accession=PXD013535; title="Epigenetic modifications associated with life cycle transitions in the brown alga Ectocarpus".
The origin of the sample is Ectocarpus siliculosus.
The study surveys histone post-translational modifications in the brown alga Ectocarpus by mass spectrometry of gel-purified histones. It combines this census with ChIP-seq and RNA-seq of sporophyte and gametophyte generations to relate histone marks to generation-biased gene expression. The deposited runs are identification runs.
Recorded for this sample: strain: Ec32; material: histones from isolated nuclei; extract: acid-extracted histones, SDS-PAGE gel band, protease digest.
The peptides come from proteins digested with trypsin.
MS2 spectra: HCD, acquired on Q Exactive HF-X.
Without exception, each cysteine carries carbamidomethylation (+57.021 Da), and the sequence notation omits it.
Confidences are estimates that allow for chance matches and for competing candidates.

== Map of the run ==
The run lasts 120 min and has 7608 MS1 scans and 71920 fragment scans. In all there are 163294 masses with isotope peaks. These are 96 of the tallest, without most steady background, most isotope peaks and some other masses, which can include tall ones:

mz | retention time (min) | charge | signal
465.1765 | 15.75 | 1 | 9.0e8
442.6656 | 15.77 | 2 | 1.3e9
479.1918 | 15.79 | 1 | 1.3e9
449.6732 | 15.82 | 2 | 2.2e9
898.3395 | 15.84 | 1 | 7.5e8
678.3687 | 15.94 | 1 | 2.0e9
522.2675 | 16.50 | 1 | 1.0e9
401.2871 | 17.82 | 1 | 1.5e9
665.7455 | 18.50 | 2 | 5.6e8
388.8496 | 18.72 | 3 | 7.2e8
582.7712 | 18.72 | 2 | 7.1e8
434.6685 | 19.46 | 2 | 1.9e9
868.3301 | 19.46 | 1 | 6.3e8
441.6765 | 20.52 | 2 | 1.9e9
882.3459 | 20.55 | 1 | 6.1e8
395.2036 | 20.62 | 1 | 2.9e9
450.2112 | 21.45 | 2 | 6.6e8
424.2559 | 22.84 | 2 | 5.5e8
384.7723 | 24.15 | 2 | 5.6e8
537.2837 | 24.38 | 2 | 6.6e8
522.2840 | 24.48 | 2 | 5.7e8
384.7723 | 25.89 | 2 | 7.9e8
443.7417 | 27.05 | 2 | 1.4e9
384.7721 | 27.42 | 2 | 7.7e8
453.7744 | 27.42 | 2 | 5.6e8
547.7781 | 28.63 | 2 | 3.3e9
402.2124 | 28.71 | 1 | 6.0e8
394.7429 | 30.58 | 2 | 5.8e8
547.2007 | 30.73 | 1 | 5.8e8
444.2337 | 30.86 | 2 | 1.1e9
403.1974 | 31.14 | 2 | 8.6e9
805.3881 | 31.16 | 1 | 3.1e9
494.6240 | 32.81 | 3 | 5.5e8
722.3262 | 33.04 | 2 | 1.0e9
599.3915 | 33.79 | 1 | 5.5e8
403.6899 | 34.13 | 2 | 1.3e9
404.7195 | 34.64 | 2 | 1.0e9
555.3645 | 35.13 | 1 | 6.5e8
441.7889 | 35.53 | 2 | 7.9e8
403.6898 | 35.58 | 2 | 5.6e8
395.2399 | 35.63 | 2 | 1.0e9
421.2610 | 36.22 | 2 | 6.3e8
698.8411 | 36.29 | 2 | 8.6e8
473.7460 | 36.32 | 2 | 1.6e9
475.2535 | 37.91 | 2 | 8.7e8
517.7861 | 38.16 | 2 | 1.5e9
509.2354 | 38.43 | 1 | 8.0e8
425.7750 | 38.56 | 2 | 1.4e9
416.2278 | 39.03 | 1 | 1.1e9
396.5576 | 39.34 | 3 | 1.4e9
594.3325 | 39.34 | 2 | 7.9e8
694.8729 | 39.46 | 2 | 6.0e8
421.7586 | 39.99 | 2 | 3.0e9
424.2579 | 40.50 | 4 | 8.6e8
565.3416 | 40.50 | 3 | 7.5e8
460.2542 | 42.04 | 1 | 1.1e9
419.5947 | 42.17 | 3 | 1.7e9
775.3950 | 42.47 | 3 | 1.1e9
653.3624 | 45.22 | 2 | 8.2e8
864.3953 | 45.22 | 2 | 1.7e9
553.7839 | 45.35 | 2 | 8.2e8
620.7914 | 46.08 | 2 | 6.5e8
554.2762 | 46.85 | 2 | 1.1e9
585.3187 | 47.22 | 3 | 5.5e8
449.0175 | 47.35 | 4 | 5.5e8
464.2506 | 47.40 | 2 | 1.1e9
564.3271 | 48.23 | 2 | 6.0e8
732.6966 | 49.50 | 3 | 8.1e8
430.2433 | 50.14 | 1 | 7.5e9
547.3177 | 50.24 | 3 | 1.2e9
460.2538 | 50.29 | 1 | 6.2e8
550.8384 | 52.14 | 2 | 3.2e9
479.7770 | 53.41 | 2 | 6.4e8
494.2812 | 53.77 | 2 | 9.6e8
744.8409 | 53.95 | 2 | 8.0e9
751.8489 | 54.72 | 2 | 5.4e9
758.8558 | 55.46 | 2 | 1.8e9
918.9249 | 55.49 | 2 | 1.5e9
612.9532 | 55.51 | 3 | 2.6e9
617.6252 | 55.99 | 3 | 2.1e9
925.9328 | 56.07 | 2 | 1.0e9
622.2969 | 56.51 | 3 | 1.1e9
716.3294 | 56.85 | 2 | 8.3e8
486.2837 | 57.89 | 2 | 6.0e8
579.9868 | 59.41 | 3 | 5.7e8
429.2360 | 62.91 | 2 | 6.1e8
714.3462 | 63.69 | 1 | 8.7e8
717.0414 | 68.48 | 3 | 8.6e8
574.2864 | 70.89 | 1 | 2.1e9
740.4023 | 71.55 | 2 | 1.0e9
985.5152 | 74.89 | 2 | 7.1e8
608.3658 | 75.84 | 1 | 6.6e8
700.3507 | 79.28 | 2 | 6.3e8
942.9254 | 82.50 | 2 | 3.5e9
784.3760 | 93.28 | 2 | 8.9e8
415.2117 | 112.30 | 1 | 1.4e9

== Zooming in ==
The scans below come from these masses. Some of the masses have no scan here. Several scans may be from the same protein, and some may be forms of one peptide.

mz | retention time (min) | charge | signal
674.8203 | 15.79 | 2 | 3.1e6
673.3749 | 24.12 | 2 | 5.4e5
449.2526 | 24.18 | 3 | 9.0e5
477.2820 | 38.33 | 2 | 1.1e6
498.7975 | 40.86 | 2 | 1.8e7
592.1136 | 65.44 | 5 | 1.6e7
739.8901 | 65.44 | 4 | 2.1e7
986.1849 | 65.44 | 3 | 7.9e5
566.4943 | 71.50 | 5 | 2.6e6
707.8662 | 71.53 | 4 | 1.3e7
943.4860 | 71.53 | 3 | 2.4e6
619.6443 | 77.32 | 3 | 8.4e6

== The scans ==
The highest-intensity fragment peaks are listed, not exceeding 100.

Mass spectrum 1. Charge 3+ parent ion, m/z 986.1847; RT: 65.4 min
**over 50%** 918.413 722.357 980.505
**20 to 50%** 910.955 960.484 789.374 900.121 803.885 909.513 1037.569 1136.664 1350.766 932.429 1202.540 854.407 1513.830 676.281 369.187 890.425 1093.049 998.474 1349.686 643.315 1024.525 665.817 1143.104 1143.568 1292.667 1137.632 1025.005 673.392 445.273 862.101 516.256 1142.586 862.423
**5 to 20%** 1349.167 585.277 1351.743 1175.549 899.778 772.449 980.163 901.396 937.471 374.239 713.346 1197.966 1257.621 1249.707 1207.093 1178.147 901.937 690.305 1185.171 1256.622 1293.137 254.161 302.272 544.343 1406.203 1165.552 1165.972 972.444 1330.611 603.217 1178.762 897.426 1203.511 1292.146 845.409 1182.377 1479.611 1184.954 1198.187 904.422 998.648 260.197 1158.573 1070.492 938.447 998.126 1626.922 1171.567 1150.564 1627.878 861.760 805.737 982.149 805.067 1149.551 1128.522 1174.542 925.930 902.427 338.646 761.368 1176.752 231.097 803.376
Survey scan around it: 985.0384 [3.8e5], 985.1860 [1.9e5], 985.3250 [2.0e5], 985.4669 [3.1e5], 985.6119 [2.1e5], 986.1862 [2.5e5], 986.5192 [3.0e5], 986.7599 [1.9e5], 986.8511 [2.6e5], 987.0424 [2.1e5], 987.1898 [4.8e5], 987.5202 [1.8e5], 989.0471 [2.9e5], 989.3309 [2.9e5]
Identified fragments:
m/z 260.197: y2
m/z 374.239: y3
m/z 445.273: y4
m/z 544.343: y5
m/z 673.392: y6
m/z 772.449: y7
m/z 909.513: y8
m/z 1037.569: y9
m/z 1136.664: y10
m/z 1249.707: y11
m/z 1350.766: y12
m/z 1513.830: y13
m/z 1626.922: y14
m/z 643.315: b5
m/z 901.396: b7
m/z 972.444: b8
m/z 1202.540: b10
m/z 1330.611: b11
m/z 665.817: b11++
m/z 722.357: b12++
m/z 803.885: b13++
m/z 854.407: b14++
m/z 910.955: b15++
m/z 960.484: b16++
m/z 1024.525: b17++
m/z 1093.049: b18++
m/z 1142.586: b19++
m/z 1207.093: b20++
m/z 1256.622: b21++
m/z 1292.146: b22++
m/z 1349.167: b23++
m/z 1406.203: y24-NH3++
m/z 713.346: b12-H2O++
m/z 845.409: b14-H2O++
m/z 901.937: b15-H2O++
m/z 902.427: b15-NH3++
m/z 980.163: precursor-H2O+++
m/z 980.505: precursor-NH3+++
m/z 231.097: internal TE
Top hit: KRNEDEEATEKLYTLVQHVEVANIK (confidence 99%)
Source protein: 60S ribosomal protein L31 (Esi_0141_0063, D8LF70)

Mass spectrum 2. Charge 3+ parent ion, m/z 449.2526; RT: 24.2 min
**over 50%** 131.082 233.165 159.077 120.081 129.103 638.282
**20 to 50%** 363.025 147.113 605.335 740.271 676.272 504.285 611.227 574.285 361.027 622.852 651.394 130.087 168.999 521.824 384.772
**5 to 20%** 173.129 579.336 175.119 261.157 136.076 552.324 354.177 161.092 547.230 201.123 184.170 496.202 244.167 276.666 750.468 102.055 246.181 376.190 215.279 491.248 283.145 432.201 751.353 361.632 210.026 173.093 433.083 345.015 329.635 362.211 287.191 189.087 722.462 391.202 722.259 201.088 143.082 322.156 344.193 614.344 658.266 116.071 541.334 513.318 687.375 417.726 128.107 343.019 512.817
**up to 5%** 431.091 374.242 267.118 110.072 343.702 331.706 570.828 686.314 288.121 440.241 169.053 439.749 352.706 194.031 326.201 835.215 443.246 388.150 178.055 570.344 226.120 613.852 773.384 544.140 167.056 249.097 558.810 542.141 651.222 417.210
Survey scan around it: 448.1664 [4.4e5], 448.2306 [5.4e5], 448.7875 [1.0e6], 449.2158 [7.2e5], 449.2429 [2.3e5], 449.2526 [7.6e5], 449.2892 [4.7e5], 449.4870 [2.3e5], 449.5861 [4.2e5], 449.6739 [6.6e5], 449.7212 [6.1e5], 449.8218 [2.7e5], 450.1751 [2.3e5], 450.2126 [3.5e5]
Identified fragments:
m/z 147.113: y1
m/z 261.157: y2
m/z 131.082: y2++
m/z 374.242: y3
m/z 287.191: y5++
m/z 521.824: y9++
m/z 579.336: y10++
m/z 622.852: y11++
m/z 189.087: b2
m/z 773.384: b7
m/z 129.103: y1-H2O
m/z 130.087: y1-NH3
m/z 512.817: y9-H2O++
m/z 570.828: y10-NH3++
m/z 613.852: y11-H2O++
m/z 614.344: y11-NH3++
m/z 161.092: a2
m/z 443.246: precursor-H2O+++
m/z 513.318: y9-H2O++ iso1
Top hit: TSDVRVDAKLNK (confidence 99%)
Source protein: 60S ribosomal protein L31 (Esi_0141_0063, D8LF70)

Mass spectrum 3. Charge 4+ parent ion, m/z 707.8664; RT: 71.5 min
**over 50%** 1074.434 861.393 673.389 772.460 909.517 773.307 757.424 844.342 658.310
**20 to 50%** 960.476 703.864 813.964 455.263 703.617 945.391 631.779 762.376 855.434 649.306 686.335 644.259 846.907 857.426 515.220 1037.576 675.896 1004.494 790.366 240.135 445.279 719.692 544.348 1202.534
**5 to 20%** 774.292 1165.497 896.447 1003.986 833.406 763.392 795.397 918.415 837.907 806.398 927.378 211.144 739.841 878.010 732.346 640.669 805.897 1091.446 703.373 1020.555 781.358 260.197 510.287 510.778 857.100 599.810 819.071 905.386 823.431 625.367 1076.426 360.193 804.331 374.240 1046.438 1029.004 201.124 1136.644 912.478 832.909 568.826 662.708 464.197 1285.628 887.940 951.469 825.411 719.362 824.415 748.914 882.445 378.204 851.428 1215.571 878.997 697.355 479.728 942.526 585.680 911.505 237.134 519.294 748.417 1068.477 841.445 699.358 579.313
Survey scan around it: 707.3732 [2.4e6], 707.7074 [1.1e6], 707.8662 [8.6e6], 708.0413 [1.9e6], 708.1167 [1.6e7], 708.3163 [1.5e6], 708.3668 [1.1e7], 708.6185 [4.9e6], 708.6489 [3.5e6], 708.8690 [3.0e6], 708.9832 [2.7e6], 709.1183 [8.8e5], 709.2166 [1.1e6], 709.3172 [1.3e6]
Against scan 1, this peptide measures about 128.10 Da lighter. Recurring here: that scan's y3, y4, y5, y6, y7, y8, y9 and y10. Moved by the same mass: scan 1's b5 to 515.220 (b4 here), b7 to 773.307 (b6 here), b8 to 844.342 (b7 here), b10 to 1074.434 (b9 here), b11 to 1202.534 (b10 here).
Identified fragments:
m/z 260.197: y2
m/z 374.240: y3
m/z 445.279: y4
m/z 544.348: y5
m/z 673.389: y6
m/z 772.460: y7
m/z 909.517: y8
m/z 455.263: y8++
m/z 1037.576: y9
m/z 519.294: y9++
m/z 1136.644: y10
m/z 568.826: y10++
m/z 625.367: y11++
m/z 675.896: y12++
m/z 757.424: y13++
m/z 813.964: y14++
m/z 878.010: y15++
m/z 585.680: y15+++
m/z 942.526: y16++
m/z 515.220: b4
m/z 644.259: b5
m/z 773.307: b6
m/z 844.342: b7
m/z 945.391: b8
m/z 1074.434: b9
m/z 1202.534: b10
m/z 658.310: b11++
m/z 739.841: b12++
m/z 790.366: b13++
m/z 846.907: b14++
m/z 896.447: b15++
m/z 960.476: b16++
m/z 1029.004: b17++
m/z 686.335: b17+++
m/z 719.362: b18+++
m/z 762.376: b19+++
m/z 795.397: b20+++
m/z 819.071: b21+++
m/z 857.100: b22+++
m/z 1020.555: y9-NH3
m/z 510.287: y9-H2O++
m/z 510.778: y9-NH3++
m/z 748.417: y13-H2O++
m/z 748.914: y13-NH3++
m/z 927.378: b8-H2O
m/z 464.197: b8-H2O++
m/z 649.306: b11-H2O++
m/z 781.358: b13-H2O++
m/z 837.907: b14-H2O++
m/z 887.940: b15-NH3++
m/z 951.469: b16-H2O++
m/z 1046.438: a9
m/z 703.373: precursor-H2O++++
m/z 703.617: precursor-NH3++++
m/z 237.134: internal HV
m/z 360.193: internal LYT-H2O
m/z 378.204: internal LYT
m/z 703.864: precursor-NH3++++ iso1
m/z 719.692: b18+++ iso1
Top hit: RNEDEEATEKLYTLVQHVEVANIK (confidence 99%)
Source protein: 60S ribosomal protein L31 (Esi_0141_0063, D8LF70)

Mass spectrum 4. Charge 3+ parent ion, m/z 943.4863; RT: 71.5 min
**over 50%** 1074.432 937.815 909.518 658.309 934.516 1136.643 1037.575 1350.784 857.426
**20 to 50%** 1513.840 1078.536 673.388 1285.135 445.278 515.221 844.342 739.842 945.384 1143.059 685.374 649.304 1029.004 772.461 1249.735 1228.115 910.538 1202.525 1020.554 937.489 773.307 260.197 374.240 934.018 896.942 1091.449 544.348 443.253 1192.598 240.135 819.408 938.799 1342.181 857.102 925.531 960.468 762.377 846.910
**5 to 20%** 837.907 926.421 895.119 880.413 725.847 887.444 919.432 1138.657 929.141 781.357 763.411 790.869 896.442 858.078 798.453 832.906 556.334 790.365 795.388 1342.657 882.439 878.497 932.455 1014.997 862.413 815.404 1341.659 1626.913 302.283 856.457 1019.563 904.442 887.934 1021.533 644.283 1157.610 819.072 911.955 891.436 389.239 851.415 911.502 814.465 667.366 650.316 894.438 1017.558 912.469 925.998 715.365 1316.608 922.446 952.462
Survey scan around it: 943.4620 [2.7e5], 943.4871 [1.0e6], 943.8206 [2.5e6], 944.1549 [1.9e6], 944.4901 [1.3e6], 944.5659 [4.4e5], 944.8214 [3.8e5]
The same neutral mass as scan 3, in a different charge state and at about the same time. The peaks in common include scan 3's y3, y4, y5, y6, y7, y8, y9 and y10.
Identified fragments:
m/z 260.197: y2
m/z 374.240: y3
m/z 445.278: y4
m/z 544.348: y5
m/z 673.388: y6
m/z 772.461: y7
m/z 909.518: y8
m/z 1037.575: y9
m/z 1136.643: y10
m/z 1249.735: y11
m/z 1350.784: y12
m/z 1513.840: y13
m/z 1626.913: y14
m/z 1157.610: y20++
m/z 515.221: b4
m/z 773.307: b6
m/z 844.342: b7
m/z 945.384: b8
m/z 1074.432: b9
m/z 1202.525: b10
m/z 658.309: b11++
m/z 739.842: b12++
m/z 790.365: b13++
m/z 846.910: b14++
m/z 896.442: b15++
m/z 960.468: b16++
m/z 1029.004: b17++
m/z 1078.536: b18++
m/z 1143.059: b19++
m/z 1192.598: b20++
m/z 1228.115: b21++
m/z 1285.135: b22++
m/z 1341.659: b23++
m/z 1019.563: y9-H2O
m/z 1020.554: y9-NH3
m/z 934.018: y16-NH3++
m/z 649.304: b11-H2O++
m/z 781.357: b13-H2O++
m/z 837.907: b14-H2O++
m/z 887.444: b15-H2O++
m/z 887.934: b15-NH3++
m/z 937.489: precursor-H2O+++
m/z 937.815: precursor-NH3+++
m/z 790.869: b13++ iso1
m/z 896.942: b15++ iso1
Top hit: RNEDEEATEKLYTLVQHVEVANIK (confidence 99%)
Source protein: 60S ribosomal protein L31 (Esi_0141_0063, D8LF70)

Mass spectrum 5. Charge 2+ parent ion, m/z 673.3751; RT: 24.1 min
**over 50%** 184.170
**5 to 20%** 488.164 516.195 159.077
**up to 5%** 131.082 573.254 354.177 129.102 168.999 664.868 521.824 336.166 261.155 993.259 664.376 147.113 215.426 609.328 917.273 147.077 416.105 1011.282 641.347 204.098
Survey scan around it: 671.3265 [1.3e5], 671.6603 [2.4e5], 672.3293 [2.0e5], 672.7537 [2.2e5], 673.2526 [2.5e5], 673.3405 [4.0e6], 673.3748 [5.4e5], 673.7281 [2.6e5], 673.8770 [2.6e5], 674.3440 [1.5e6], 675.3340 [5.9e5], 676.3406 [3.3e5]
The same neutral mass as scan 2, in a different charge state and at about the same time. Shared peaks include scan 2's y1, y2 and y9++.
Identified fragments:
m/z 147.113: y1
m/z 261.155: y2
m/z 521.824: y9++
m/z 129.102: y1-H2O
m/z 664.376: precursor-H2O++
m/z 664.868: precursor-NH3++
Top hit: TSDVRVDAKLNK (confidence 90%)
Source protein: 60S ribosomal protein L31 (Esi_0141_0063, D8LF70)

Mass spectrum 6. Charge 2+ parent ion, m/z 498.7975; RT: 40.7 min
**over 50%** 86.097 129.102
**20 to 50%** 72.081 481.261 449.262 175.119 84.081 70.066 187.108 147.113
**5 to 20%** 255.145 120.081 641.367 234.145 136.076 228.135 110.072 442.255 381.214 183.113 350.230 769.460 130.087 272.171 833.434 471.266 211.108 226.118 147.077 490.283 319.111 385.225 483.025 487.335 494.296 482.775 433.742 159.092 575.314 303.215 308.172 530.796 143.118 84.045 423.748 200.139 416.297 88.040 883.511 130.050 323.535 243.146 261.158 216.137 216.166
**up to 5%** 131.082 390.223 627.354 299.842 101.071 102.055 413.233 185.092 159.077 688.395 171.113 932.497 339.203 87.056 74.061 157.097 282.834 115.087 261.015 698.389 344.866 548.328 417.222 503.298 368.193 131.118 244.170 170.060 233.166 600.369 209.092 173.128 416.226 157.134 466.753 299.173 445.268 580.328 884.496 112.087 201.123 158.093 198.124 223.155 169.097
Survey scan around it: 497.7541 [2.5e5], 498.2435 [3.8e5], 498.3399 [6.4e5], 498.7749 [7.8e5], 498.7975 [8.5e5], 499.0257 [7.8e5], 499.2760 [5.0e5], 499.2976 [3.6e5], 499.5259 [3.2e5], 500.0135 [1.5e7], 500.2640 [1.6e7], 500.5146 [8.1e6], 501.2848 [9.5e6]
Identified fragments:
m/z 147.113: y1
m/z 234.145: y2
m/z 381.214: y3
m/z 494.296: y4
m/z 641.367: y5
m/z 769.460: y6
m/z 883.511: y7
m/z 442.255: y7++
m/z 228.135: b2
m/z 503.298: b4
m/z 129.102: y1-H2O
m/z 130.087: y1-NH3
m/z 216.137: y2-H2O
m/z 433.742: y7-NH3++
m/z 211.108: b2-NH3
m/z 339.203: b3-NH3
m/z 243.146: b4-H2O++
m/z 200.139: a2
m/z 490.283: precursor-NH3++
m/z 84.081: K-NH3 immonium
m/z 86.097: L/I immonium
m/z 87.056: N immonium
m/z 120.081: F immonium
Top hit: LNKFLFSK (confidence 99%)
Source protein: 60S ribosomal protein L31 (Esi_0141_0063, D8LF70)

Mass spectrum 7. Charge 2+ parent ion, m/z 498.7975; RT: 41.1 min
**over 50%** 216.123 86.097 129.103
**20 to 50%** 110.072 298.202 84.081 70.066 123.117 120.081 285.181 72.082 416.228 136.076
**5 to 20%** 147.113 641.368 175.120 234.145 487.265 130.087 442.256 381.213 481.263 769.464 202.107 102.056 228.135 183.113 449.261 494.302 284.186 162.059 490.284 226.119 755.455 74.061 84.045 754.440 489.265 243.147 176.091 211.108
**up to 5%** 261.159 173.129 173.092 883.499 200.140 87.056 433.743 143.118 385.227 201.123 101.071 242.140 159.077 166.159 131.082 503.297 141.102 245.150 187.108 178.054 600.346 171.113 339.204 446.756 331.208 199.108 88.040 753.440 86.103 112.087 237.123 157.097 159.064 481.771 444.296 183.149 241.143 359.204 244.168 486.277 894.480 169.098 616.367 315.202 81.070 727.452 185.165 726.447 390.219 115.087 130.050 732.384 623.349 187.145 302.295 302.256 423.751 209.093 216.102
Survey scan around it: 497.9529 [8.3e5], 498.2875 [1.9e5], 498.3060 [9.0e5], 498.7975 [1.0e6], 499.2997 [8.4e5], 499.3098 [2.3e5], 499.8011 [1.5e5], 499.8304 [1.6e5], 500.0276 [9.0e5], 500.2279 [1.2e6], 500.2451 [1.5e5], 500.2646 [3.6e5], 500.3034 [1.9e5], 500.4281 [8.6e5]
The same precursor as scan 6 and at about the same time. The peaks in common include scan 6's y1, y2, y3, y4, y5, y6, y7 and y7++.
Identified fragments:
m/z 147.113: y1
m/z 234.145: y2
m/z 381.213: y3
m/z 494.302: y4
m/z 641.368: y5
m/z 769.464: y6
m/z 883.499: y7
m/z 442.256: y7++
m/z 228.135: b2
m/z 503.297: b4
m/z 129.103: y1-H2O
m/z 130.087: y1-NH3
m/z 623.349: y5-H2O
m/z 433.743: y7-NH3++
m/z 211.108: b2-NH3
m/z 339.204: b3-NH3
m/z 486.277: b4-NH3
m/z 243.147: b4-H2O++
m/z 200.140: a2
m/z 490.284: precursor-NH3++
m/z 84.081: K-NH3 immonium
m/z 86.097: L/I immonium
m/z 87.056: N immonium
m/z 120.081: F immonium
Top hit: LNKFLFSK (confidence 99%)
Source protein: 60S ribosomal protein L31 (Esi_0141_0063, D8LF70)

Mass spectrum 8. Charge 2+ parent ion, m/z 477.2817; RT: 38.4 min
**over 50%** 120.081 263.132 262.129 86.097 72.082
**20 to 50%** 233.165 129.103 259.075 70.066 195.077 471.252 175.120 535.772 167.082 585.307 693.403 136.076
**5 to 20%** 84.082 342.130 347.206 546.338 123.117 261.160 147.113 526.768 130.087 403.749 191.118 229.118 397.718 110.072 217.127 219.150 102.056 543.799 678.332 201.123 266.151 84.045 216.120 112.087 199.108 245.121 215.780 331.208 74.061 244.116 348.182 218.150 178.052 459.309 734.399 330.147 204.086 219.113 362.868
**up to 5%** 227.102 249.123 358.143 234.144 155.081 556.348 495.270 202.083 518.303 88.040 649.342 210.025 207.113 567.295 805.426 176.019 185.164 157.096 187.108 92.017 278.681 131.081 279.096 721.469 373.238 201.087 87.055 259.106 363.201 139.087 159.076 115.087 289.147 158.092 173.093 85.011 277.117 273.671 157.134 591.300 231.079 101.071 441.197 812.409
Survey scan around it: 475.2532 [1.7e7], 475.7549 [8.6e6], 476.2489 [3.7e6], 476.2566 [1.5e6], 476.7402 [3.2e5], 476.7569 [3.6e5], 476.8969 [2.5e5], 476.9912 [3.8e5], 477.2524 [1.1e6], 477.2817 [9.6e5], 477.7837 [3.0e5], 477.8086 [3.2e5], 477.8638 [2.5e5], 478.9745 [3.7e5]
Identified fragments:
m/z 175.120: y1
m/z 331.208: y3
m/z 459.309: y4
m/z 546.338: y5
m/z 273.671: y5++
m/z 693.403: y6
m/z 347.206: y6++
m/z 403.749: y7++
m/z 261.160: b2
m/z 158.092: y1-NH3
m/z 233.165: a2
m/z 363.201: internal FSK
m/z 72.082: V immonium
m/z 84.082: K-NH3 immonium
m/z 86.097: L/I immonium
m/z 112.087: R-NH3 immonium
m/z 120.081: F immonium
Top hit: FLFSKGVR (confidence 99%)
Source protein: 60S ribosomal protein L31 (Esi_0141_0063, D8LF70)

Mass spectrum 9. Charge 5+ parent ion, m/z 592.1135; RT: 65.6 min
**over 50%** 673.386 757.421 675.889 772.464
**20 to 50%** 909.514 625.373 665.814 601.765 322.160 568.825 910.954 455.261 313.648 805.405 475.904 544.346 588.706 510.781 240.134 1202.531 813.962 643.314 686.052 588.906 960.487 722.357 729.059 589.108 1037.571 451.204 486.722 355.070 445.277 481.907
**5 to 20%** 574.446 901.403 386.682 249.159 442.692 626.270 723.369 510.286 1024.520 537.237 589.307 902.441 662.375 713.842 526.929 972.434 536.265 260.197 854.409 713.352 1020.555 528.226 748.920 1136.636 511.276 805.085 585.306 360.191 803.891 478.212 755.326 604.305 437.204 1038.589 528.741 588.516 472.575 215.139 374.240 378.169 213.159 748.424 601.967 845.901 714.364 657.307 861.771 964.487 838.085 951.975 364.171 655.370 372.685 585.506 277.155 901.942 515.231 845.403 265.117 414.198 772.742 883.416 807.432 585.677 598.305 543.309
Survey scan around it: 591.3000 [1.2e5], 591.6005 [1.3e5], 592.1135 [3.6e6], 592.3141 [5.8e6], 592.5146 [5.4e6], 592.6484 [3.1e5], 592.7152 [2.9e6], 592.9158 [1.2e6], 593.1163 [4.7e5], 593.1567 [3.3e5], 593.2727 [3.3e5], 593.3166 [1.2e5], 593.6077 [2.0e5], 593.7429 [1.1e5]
Same neutral mass as scan 1, in a different charge state and at about the same time. Recurring here: that scan's y2, y3, y4, y5, y6, y7, y8 and y9.
Identified fragments:
m/z 260.197: y2
m/z 374.240: y3
m/z 445.277: y4
m/z 544.346: y5
m/z 673.386: y6
m/z 772.464: y7
m/z 909.514: y8
m/z 455.261: y8++
m/z 1037.571: y9
m/z 1136.636: y10
m/z 568.825: y10++
m/z 625.373: y11++
m/z 675.889: y12++
m/z 757.421: y13++
m/z 813.962: y14++
m/z 585.677: y15+++
m/z 662.375: y17+++
m/z 686.052: y18+++
m/z 729.059: y19+++
m/z 643.314: b5
m/z 322.160: b5++
m/z 386.682: b6++
m/z 901.403: b7
m/z 451.204: b7++
m/z 972.434: b8
m/z 486.722: b8++
m/z 1202.531: b10
m/z 601.765: b10++
m/z 665.814: b11++
m/z 722.357: b12++
m/z 481.907: b12+++
m/z 803.891: b13++
m/z 536.265: b13+++
m/z 854.409: b14++
m/z 910.954: b15++
m/z 960.487: b16++
m/z 1024.520: b17++
m/z 838.085: b21+++
m/z 861.771: b22+++
m/z 655.370: y6-H2O
m/z 1020.555: y9-NH3
m/z 510.781: y9-NH3++
m/z 748.424: y13-H2O++
m/z 313.648: b5-NH3++
m/z 755.326: b6-NH3
m/z 378.169: b6-NH3++
m/z 442.692: b7-NH3++
m/z 478.212: b8-NH3++
m/z 657.307: b11-NH3++
m/z 713.352: b12-H2O++
m/z 713.842: b12-NH3++
m/z 845.403: b14-H2O++
m/z 845.901: b14-NH3++
m/z 901.942: b15-H2O++
m/z 902.441: b15-NH3++
m/z 951.975: b16-NH3++
m/z 588.516: precursor-H2O^5
m/z 588.706: precursor-NH3^5
m/z 213.159: internal LV
m/z 215.139: internal TL
m/z 249.159: internal LY-CO
m/z 265.117: internal YT
m/z 277.155: internal LY
m/z 414.198: internal EVAN
m/z 588.906: precursor-NH3^5 iso1
m/z 589.108: precursor-NH3^5 iso2
m/z 589.307: precursor-NH3^5 iso3
m/z 748.920: y13-H2O++ iso1
Top hit: KRNEDEEATEKLYTLVQHVEVANIK (confidence 99%)
Source protein: 60S ribosomal protein L31 (Esi_0141_0063, D8LF70)

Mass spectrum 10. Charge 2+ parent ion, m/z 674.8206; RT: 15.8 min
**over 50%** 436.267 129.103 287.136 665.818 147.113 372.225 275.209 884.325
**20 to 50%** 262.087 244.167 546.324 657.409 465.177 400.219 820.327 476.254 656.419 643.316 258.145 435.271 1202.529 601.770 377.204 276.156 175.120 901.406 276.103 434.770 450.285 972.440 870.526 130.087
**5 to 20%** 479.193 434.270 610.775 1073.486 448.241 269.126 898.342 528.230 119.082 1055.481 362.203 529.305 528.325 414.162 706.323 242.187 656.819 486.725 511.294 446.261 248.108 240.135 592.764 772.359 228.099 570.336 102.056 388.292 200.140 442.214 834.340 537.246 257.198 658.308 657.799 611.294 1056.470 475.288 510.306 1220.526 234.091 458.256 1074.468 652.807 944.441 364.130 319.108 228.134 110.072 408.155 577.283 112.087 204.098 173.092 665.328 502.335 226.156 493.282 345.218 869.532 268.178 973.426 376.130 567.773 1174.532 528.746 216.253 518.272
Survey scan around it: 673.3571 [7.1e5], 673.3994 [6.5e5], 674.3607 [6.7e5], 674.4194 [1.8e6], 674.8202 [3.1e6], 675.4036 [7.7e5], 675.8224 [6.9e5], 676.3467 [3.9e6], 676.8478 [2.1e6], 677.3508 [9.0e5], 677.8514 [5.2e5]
Against scan 9, this peptide measures about 1607.90 Da lighter. Recurring here: that scan's b5, b7, b8, b8++, b10 and b10++.
Identified fragments:
m/z 147.113: y1
m/z 276.156: y2
m/z 377.204: y3
m/z 448.241: y4
m/z 577.283: y5
m/z 706.323: y6
m/z 610.775: y10++
m/z 643.316: b5
m/z 772.359: b6
m/z 901.406: b7
m/z 972.440: b8
m/z 486.725: b8++
m/z 1073.486: b9
m/z 537.246: b9++
m/z 1202.529: b10
m/z 601.770: b10++
m/z 129.103: y1-H2O
m/z 130.087: y1-NH3
m/z 258.145: y2-H2O
m/z 268.178: b2-NH3
m/z 1055.481: b9-H2O
m/z 1056.470: b9-NH3
m/z 592.764: b10-H2O++
m/z 944.441: a8
m/z 1174.532: a10
m/z 665.818: precursor-H2O++
m/z 102.056: E immonium
m/z 112.087: R-NH3 immonium
Top hit: KRNEDEEATEK (confidence 99%)
Source protein: 60S ribosomal protein L31 (Esi_0141_0063, D8LF70)

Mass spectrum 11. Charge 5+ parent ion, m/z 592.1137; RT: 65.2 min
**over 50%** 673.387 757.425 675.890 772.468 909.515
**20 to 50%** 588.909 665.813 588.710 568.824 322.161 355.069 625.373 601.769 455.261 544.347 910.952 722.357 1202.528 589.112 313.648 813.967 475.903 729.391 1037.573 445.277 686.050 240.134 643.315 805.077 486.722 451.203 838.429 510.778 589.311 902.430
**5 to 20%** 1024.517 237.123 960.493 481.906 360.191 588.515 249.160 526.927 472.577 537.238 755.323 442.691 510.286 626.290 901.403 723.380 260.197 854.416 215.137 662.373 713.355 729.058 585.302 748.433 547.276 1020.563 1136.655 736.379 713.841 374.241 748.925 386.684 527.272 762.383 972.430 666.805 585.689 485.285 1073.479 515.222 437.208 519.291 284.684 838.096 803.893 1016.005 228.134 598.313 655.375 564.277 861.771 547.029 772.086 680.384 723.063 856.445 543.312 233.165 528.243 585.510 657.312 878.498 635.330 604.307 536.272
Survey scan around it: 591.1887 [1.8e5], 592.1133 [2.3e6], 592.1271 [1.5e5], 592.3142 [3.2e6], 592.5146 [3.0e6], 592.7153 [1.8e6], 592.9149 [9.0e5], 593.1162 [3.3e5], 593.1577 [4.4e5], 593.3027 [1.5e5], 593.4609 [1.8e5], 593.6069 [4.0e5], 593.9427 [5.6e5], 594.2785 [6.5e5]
Same neutral mass as scan 1, in a different charge state and at about the same time. Recurring here: that scan's y2, y3, y4, y5, y6, y8, y9 and y10.
Identified fragments:
m/z 260.197: y2
m/z 374.241: y3
m/z 445.277: y4
m/z 544.347: y5
m/z 673.387: y6
m/z 772.468: y7
m/z 909.515: y8
m/z 455.261: y8++
m/z 1037.573: y9
m/z 519.291: y9++
m/z 1136.655: y10
m/z 568.824: y10++
m/z 625.373: y11++
m/z 675.890: y12++
m/z 757.425: y13++
m/z 813.967: y14++
m/z 662.373: y17+++
m/z 686.050: y18+++
m/z 729.058: y19+++
m/z 772.086: y20+++
m/z 643.315: b5
m/z 322.161: b5++
m/z 386.684: b6++
m/z 901.403: b7
m/z 451.203: b7++
m/z 972.430: b8
m/z 486.722: b8++
m/z 1073.479: b9
m/z 537.238: b9++
m/z 1202.528: b10
m/z 601.769: b10++
m/z 665.813: b11++
m/z 722.357: b12++
m/z 481.906: b12+++
m/z 803.893: b13++
m/z 854.416: b14++
m/z 910.952: b15++
m/z 960.493: b16++
m/z 1024.517: b17++
m/z 805.077: b20+++
m/z 838.096: b21+++
m/z 861.771: b22+++
m/z 655.375: y6-H2O
m/z 510.778: y9-NH3++
m/z 510.286: b4-H2O
m/z 626.290: b5-NH3
m/z 313.648: b5-NH3++
m/z 755.323: b6-NH3
m/z 442.691: b7-NH3++
m/z 528.243: b9-H2O++
m/z 657.312: b11-NH3++
m/z 713.355: b12-H2O++
m/z 713.841: b12-NH3++
m/z 902.430: b15-NH3++
m/z 1016.005: b17-NH3++
m/z 588.515: precursor-H2O^5
m/z 588.710: precursor-NH3^5
m/z 215.137: internal TL
m/z 228.134: internal VQ
m/z 515.222: internal RNED
m/z 588.909: precursor-NH3^5 iso1
m/z 589.112: precursor-NH3^5 iso2
m/z 589.311: precursor-NH3^5 iso3
m/z 729.391: y19+++ iso1
m/z 838.429: b21+++ iso1
Top hit: KRNEDEEATEKLYTLVQHVEVANIK (confidence 99%)
Source protein: 60S ribosomal protein L31 (Esi_0141_0063, D8LF70)

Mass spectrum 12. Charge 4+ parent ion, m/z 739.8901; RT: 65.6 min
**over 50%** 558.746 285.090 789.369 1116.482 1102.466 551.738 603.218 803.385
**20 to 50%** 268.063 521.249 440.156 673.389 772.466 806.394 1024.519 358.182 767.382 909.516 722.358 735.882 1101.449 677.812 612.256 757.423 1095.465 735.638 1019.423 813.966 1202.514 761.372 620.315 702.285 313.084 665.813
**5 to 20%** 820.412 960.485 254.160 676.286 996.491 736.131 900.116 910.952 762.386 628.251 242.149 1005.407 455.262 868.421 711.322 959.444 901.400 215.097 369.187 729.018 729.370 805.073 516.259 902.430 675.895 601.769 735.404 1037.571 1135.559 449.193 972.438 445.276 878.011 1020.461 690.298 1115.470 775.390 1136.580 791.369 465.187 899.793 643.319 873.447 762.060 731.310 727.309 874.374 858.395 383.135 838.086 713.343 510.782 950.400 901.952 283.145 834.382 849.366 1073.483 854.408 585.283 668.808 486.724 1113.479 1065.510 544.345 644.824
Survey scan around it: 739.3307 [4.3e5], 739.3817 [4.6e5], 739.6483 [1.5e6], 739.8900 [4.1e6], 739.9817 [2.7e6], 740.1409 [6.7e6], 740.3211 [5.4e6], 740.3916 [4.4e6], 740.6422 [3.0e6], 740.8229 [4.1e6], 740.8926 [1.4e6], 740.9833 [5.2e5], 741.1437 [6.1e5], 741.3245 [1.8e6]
The same neutral mass as scan 9, in a different charge state and at about the same time. Recurring here: scan 9's y6, y7, y8, y8++, y9, y12++, y13++ and y14++.
Identified fragments:
m/z 445.276: y4
m/z 544.345: y5
m/z 673.389: y6
m/z 772.466: y7
m/z 909.516: y8
m/z 455.262: y8++
m/z 1037.571: y9
m/z 675.895: y12++
m/z 757.423: y13++
m/z 813.966: y14++
m/z 878.011: y15++
m/z 643.319: b5
m/z 901.400: b7
m/z 972.438: b8
m/z 486.724: b8++
m/z 1073.483: b9
m/z 1202.514: b10
m/z 601.769: b10++
m/z 665.813: b11++
m/z 722.358: b12++
m/z 854.408: b14++
m/z 910.952: b15++
m/z 960.485: b16++
m/z 1024.519: b17++
m/z 762.060: b19+++
m/z 805.073: b20+++
m/z 838.086: b21+++
m/z 899.793: b23+++
m/z 510.782: y9-NH3++
m/z 713.343: b12-H2O++
m/z 901.952: b15-H2O++
m/z 902.430: b15-NH3++
m/z 735.638: precursor-NH3++++
m/z 735.882: precursor-NH3++++ iso1
m/z 736.131: precursor-NH3++++ iso2
Top hit: KRNEDEEATEKLYTLVQHVEVANIK (confidence 99%)
Source protein: 60S ribosomal protein L31 (Esi_0141_0063, D8LF70)

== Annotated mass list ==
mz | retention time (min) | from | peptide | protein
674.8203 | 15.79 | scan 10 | KRNEDEEATEK | 60S ribosomal protein L31 (D8LF70)
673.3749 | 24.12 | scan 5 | TSDVRVDAKLNK | 60S ribosomal protein L31 (D8LF70)
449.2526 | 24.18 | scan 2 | TSDVRVDAKLNK | 60S ribosomal protein L31 (D8LF70)
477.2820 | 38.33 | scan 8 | FLFSKGVR | 60S ribosomal protein L31 (D8LF70)
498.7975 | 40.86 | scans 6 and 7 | LNKFLFSK | 60S ribosomal protein L31 (D8LF70)
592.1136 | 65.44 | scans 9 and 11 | KRNEDEEATEKLYTLVQHVEVANIK | 60S ribosomal protein L31 (D8LF70)
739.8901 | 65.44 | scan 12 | KRNEDEEATEKLYTLVQHVEVANIK | 60S ribosomal protein L31 (D8LF70)
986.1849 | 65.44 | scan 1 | KRNEDEEATEKLYTLVQHVEVANIK | 60S ribosomal protein L31 (D8LF70)
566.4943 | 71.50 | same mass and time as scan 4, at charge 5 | RNEDEEATEKLYTLVQHVEVANIK | 60S ribosomal protein L31 (D8LF70)
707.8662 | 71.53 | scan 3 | RNEDEEATEKLYTLVQHVEVANIK | 60S ribosomal protein L31 (D8LF70)
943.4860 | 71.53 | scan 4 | RNEDEEATEKLYTLVQHVEVANIK | 60S ribosomal protein L31 (D8LF70)
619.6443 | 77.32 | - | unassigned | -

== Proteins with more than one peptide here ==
- Scans 1, 2, 3, 4, 5, 6, 7, 8, 9, 10, 11 and 12: 6 peptides of 60S ribosomal protein L31 (Esi_0141_0063, D8LF70). These scans cover residues 49-68 and 81-105 of its 115 residues.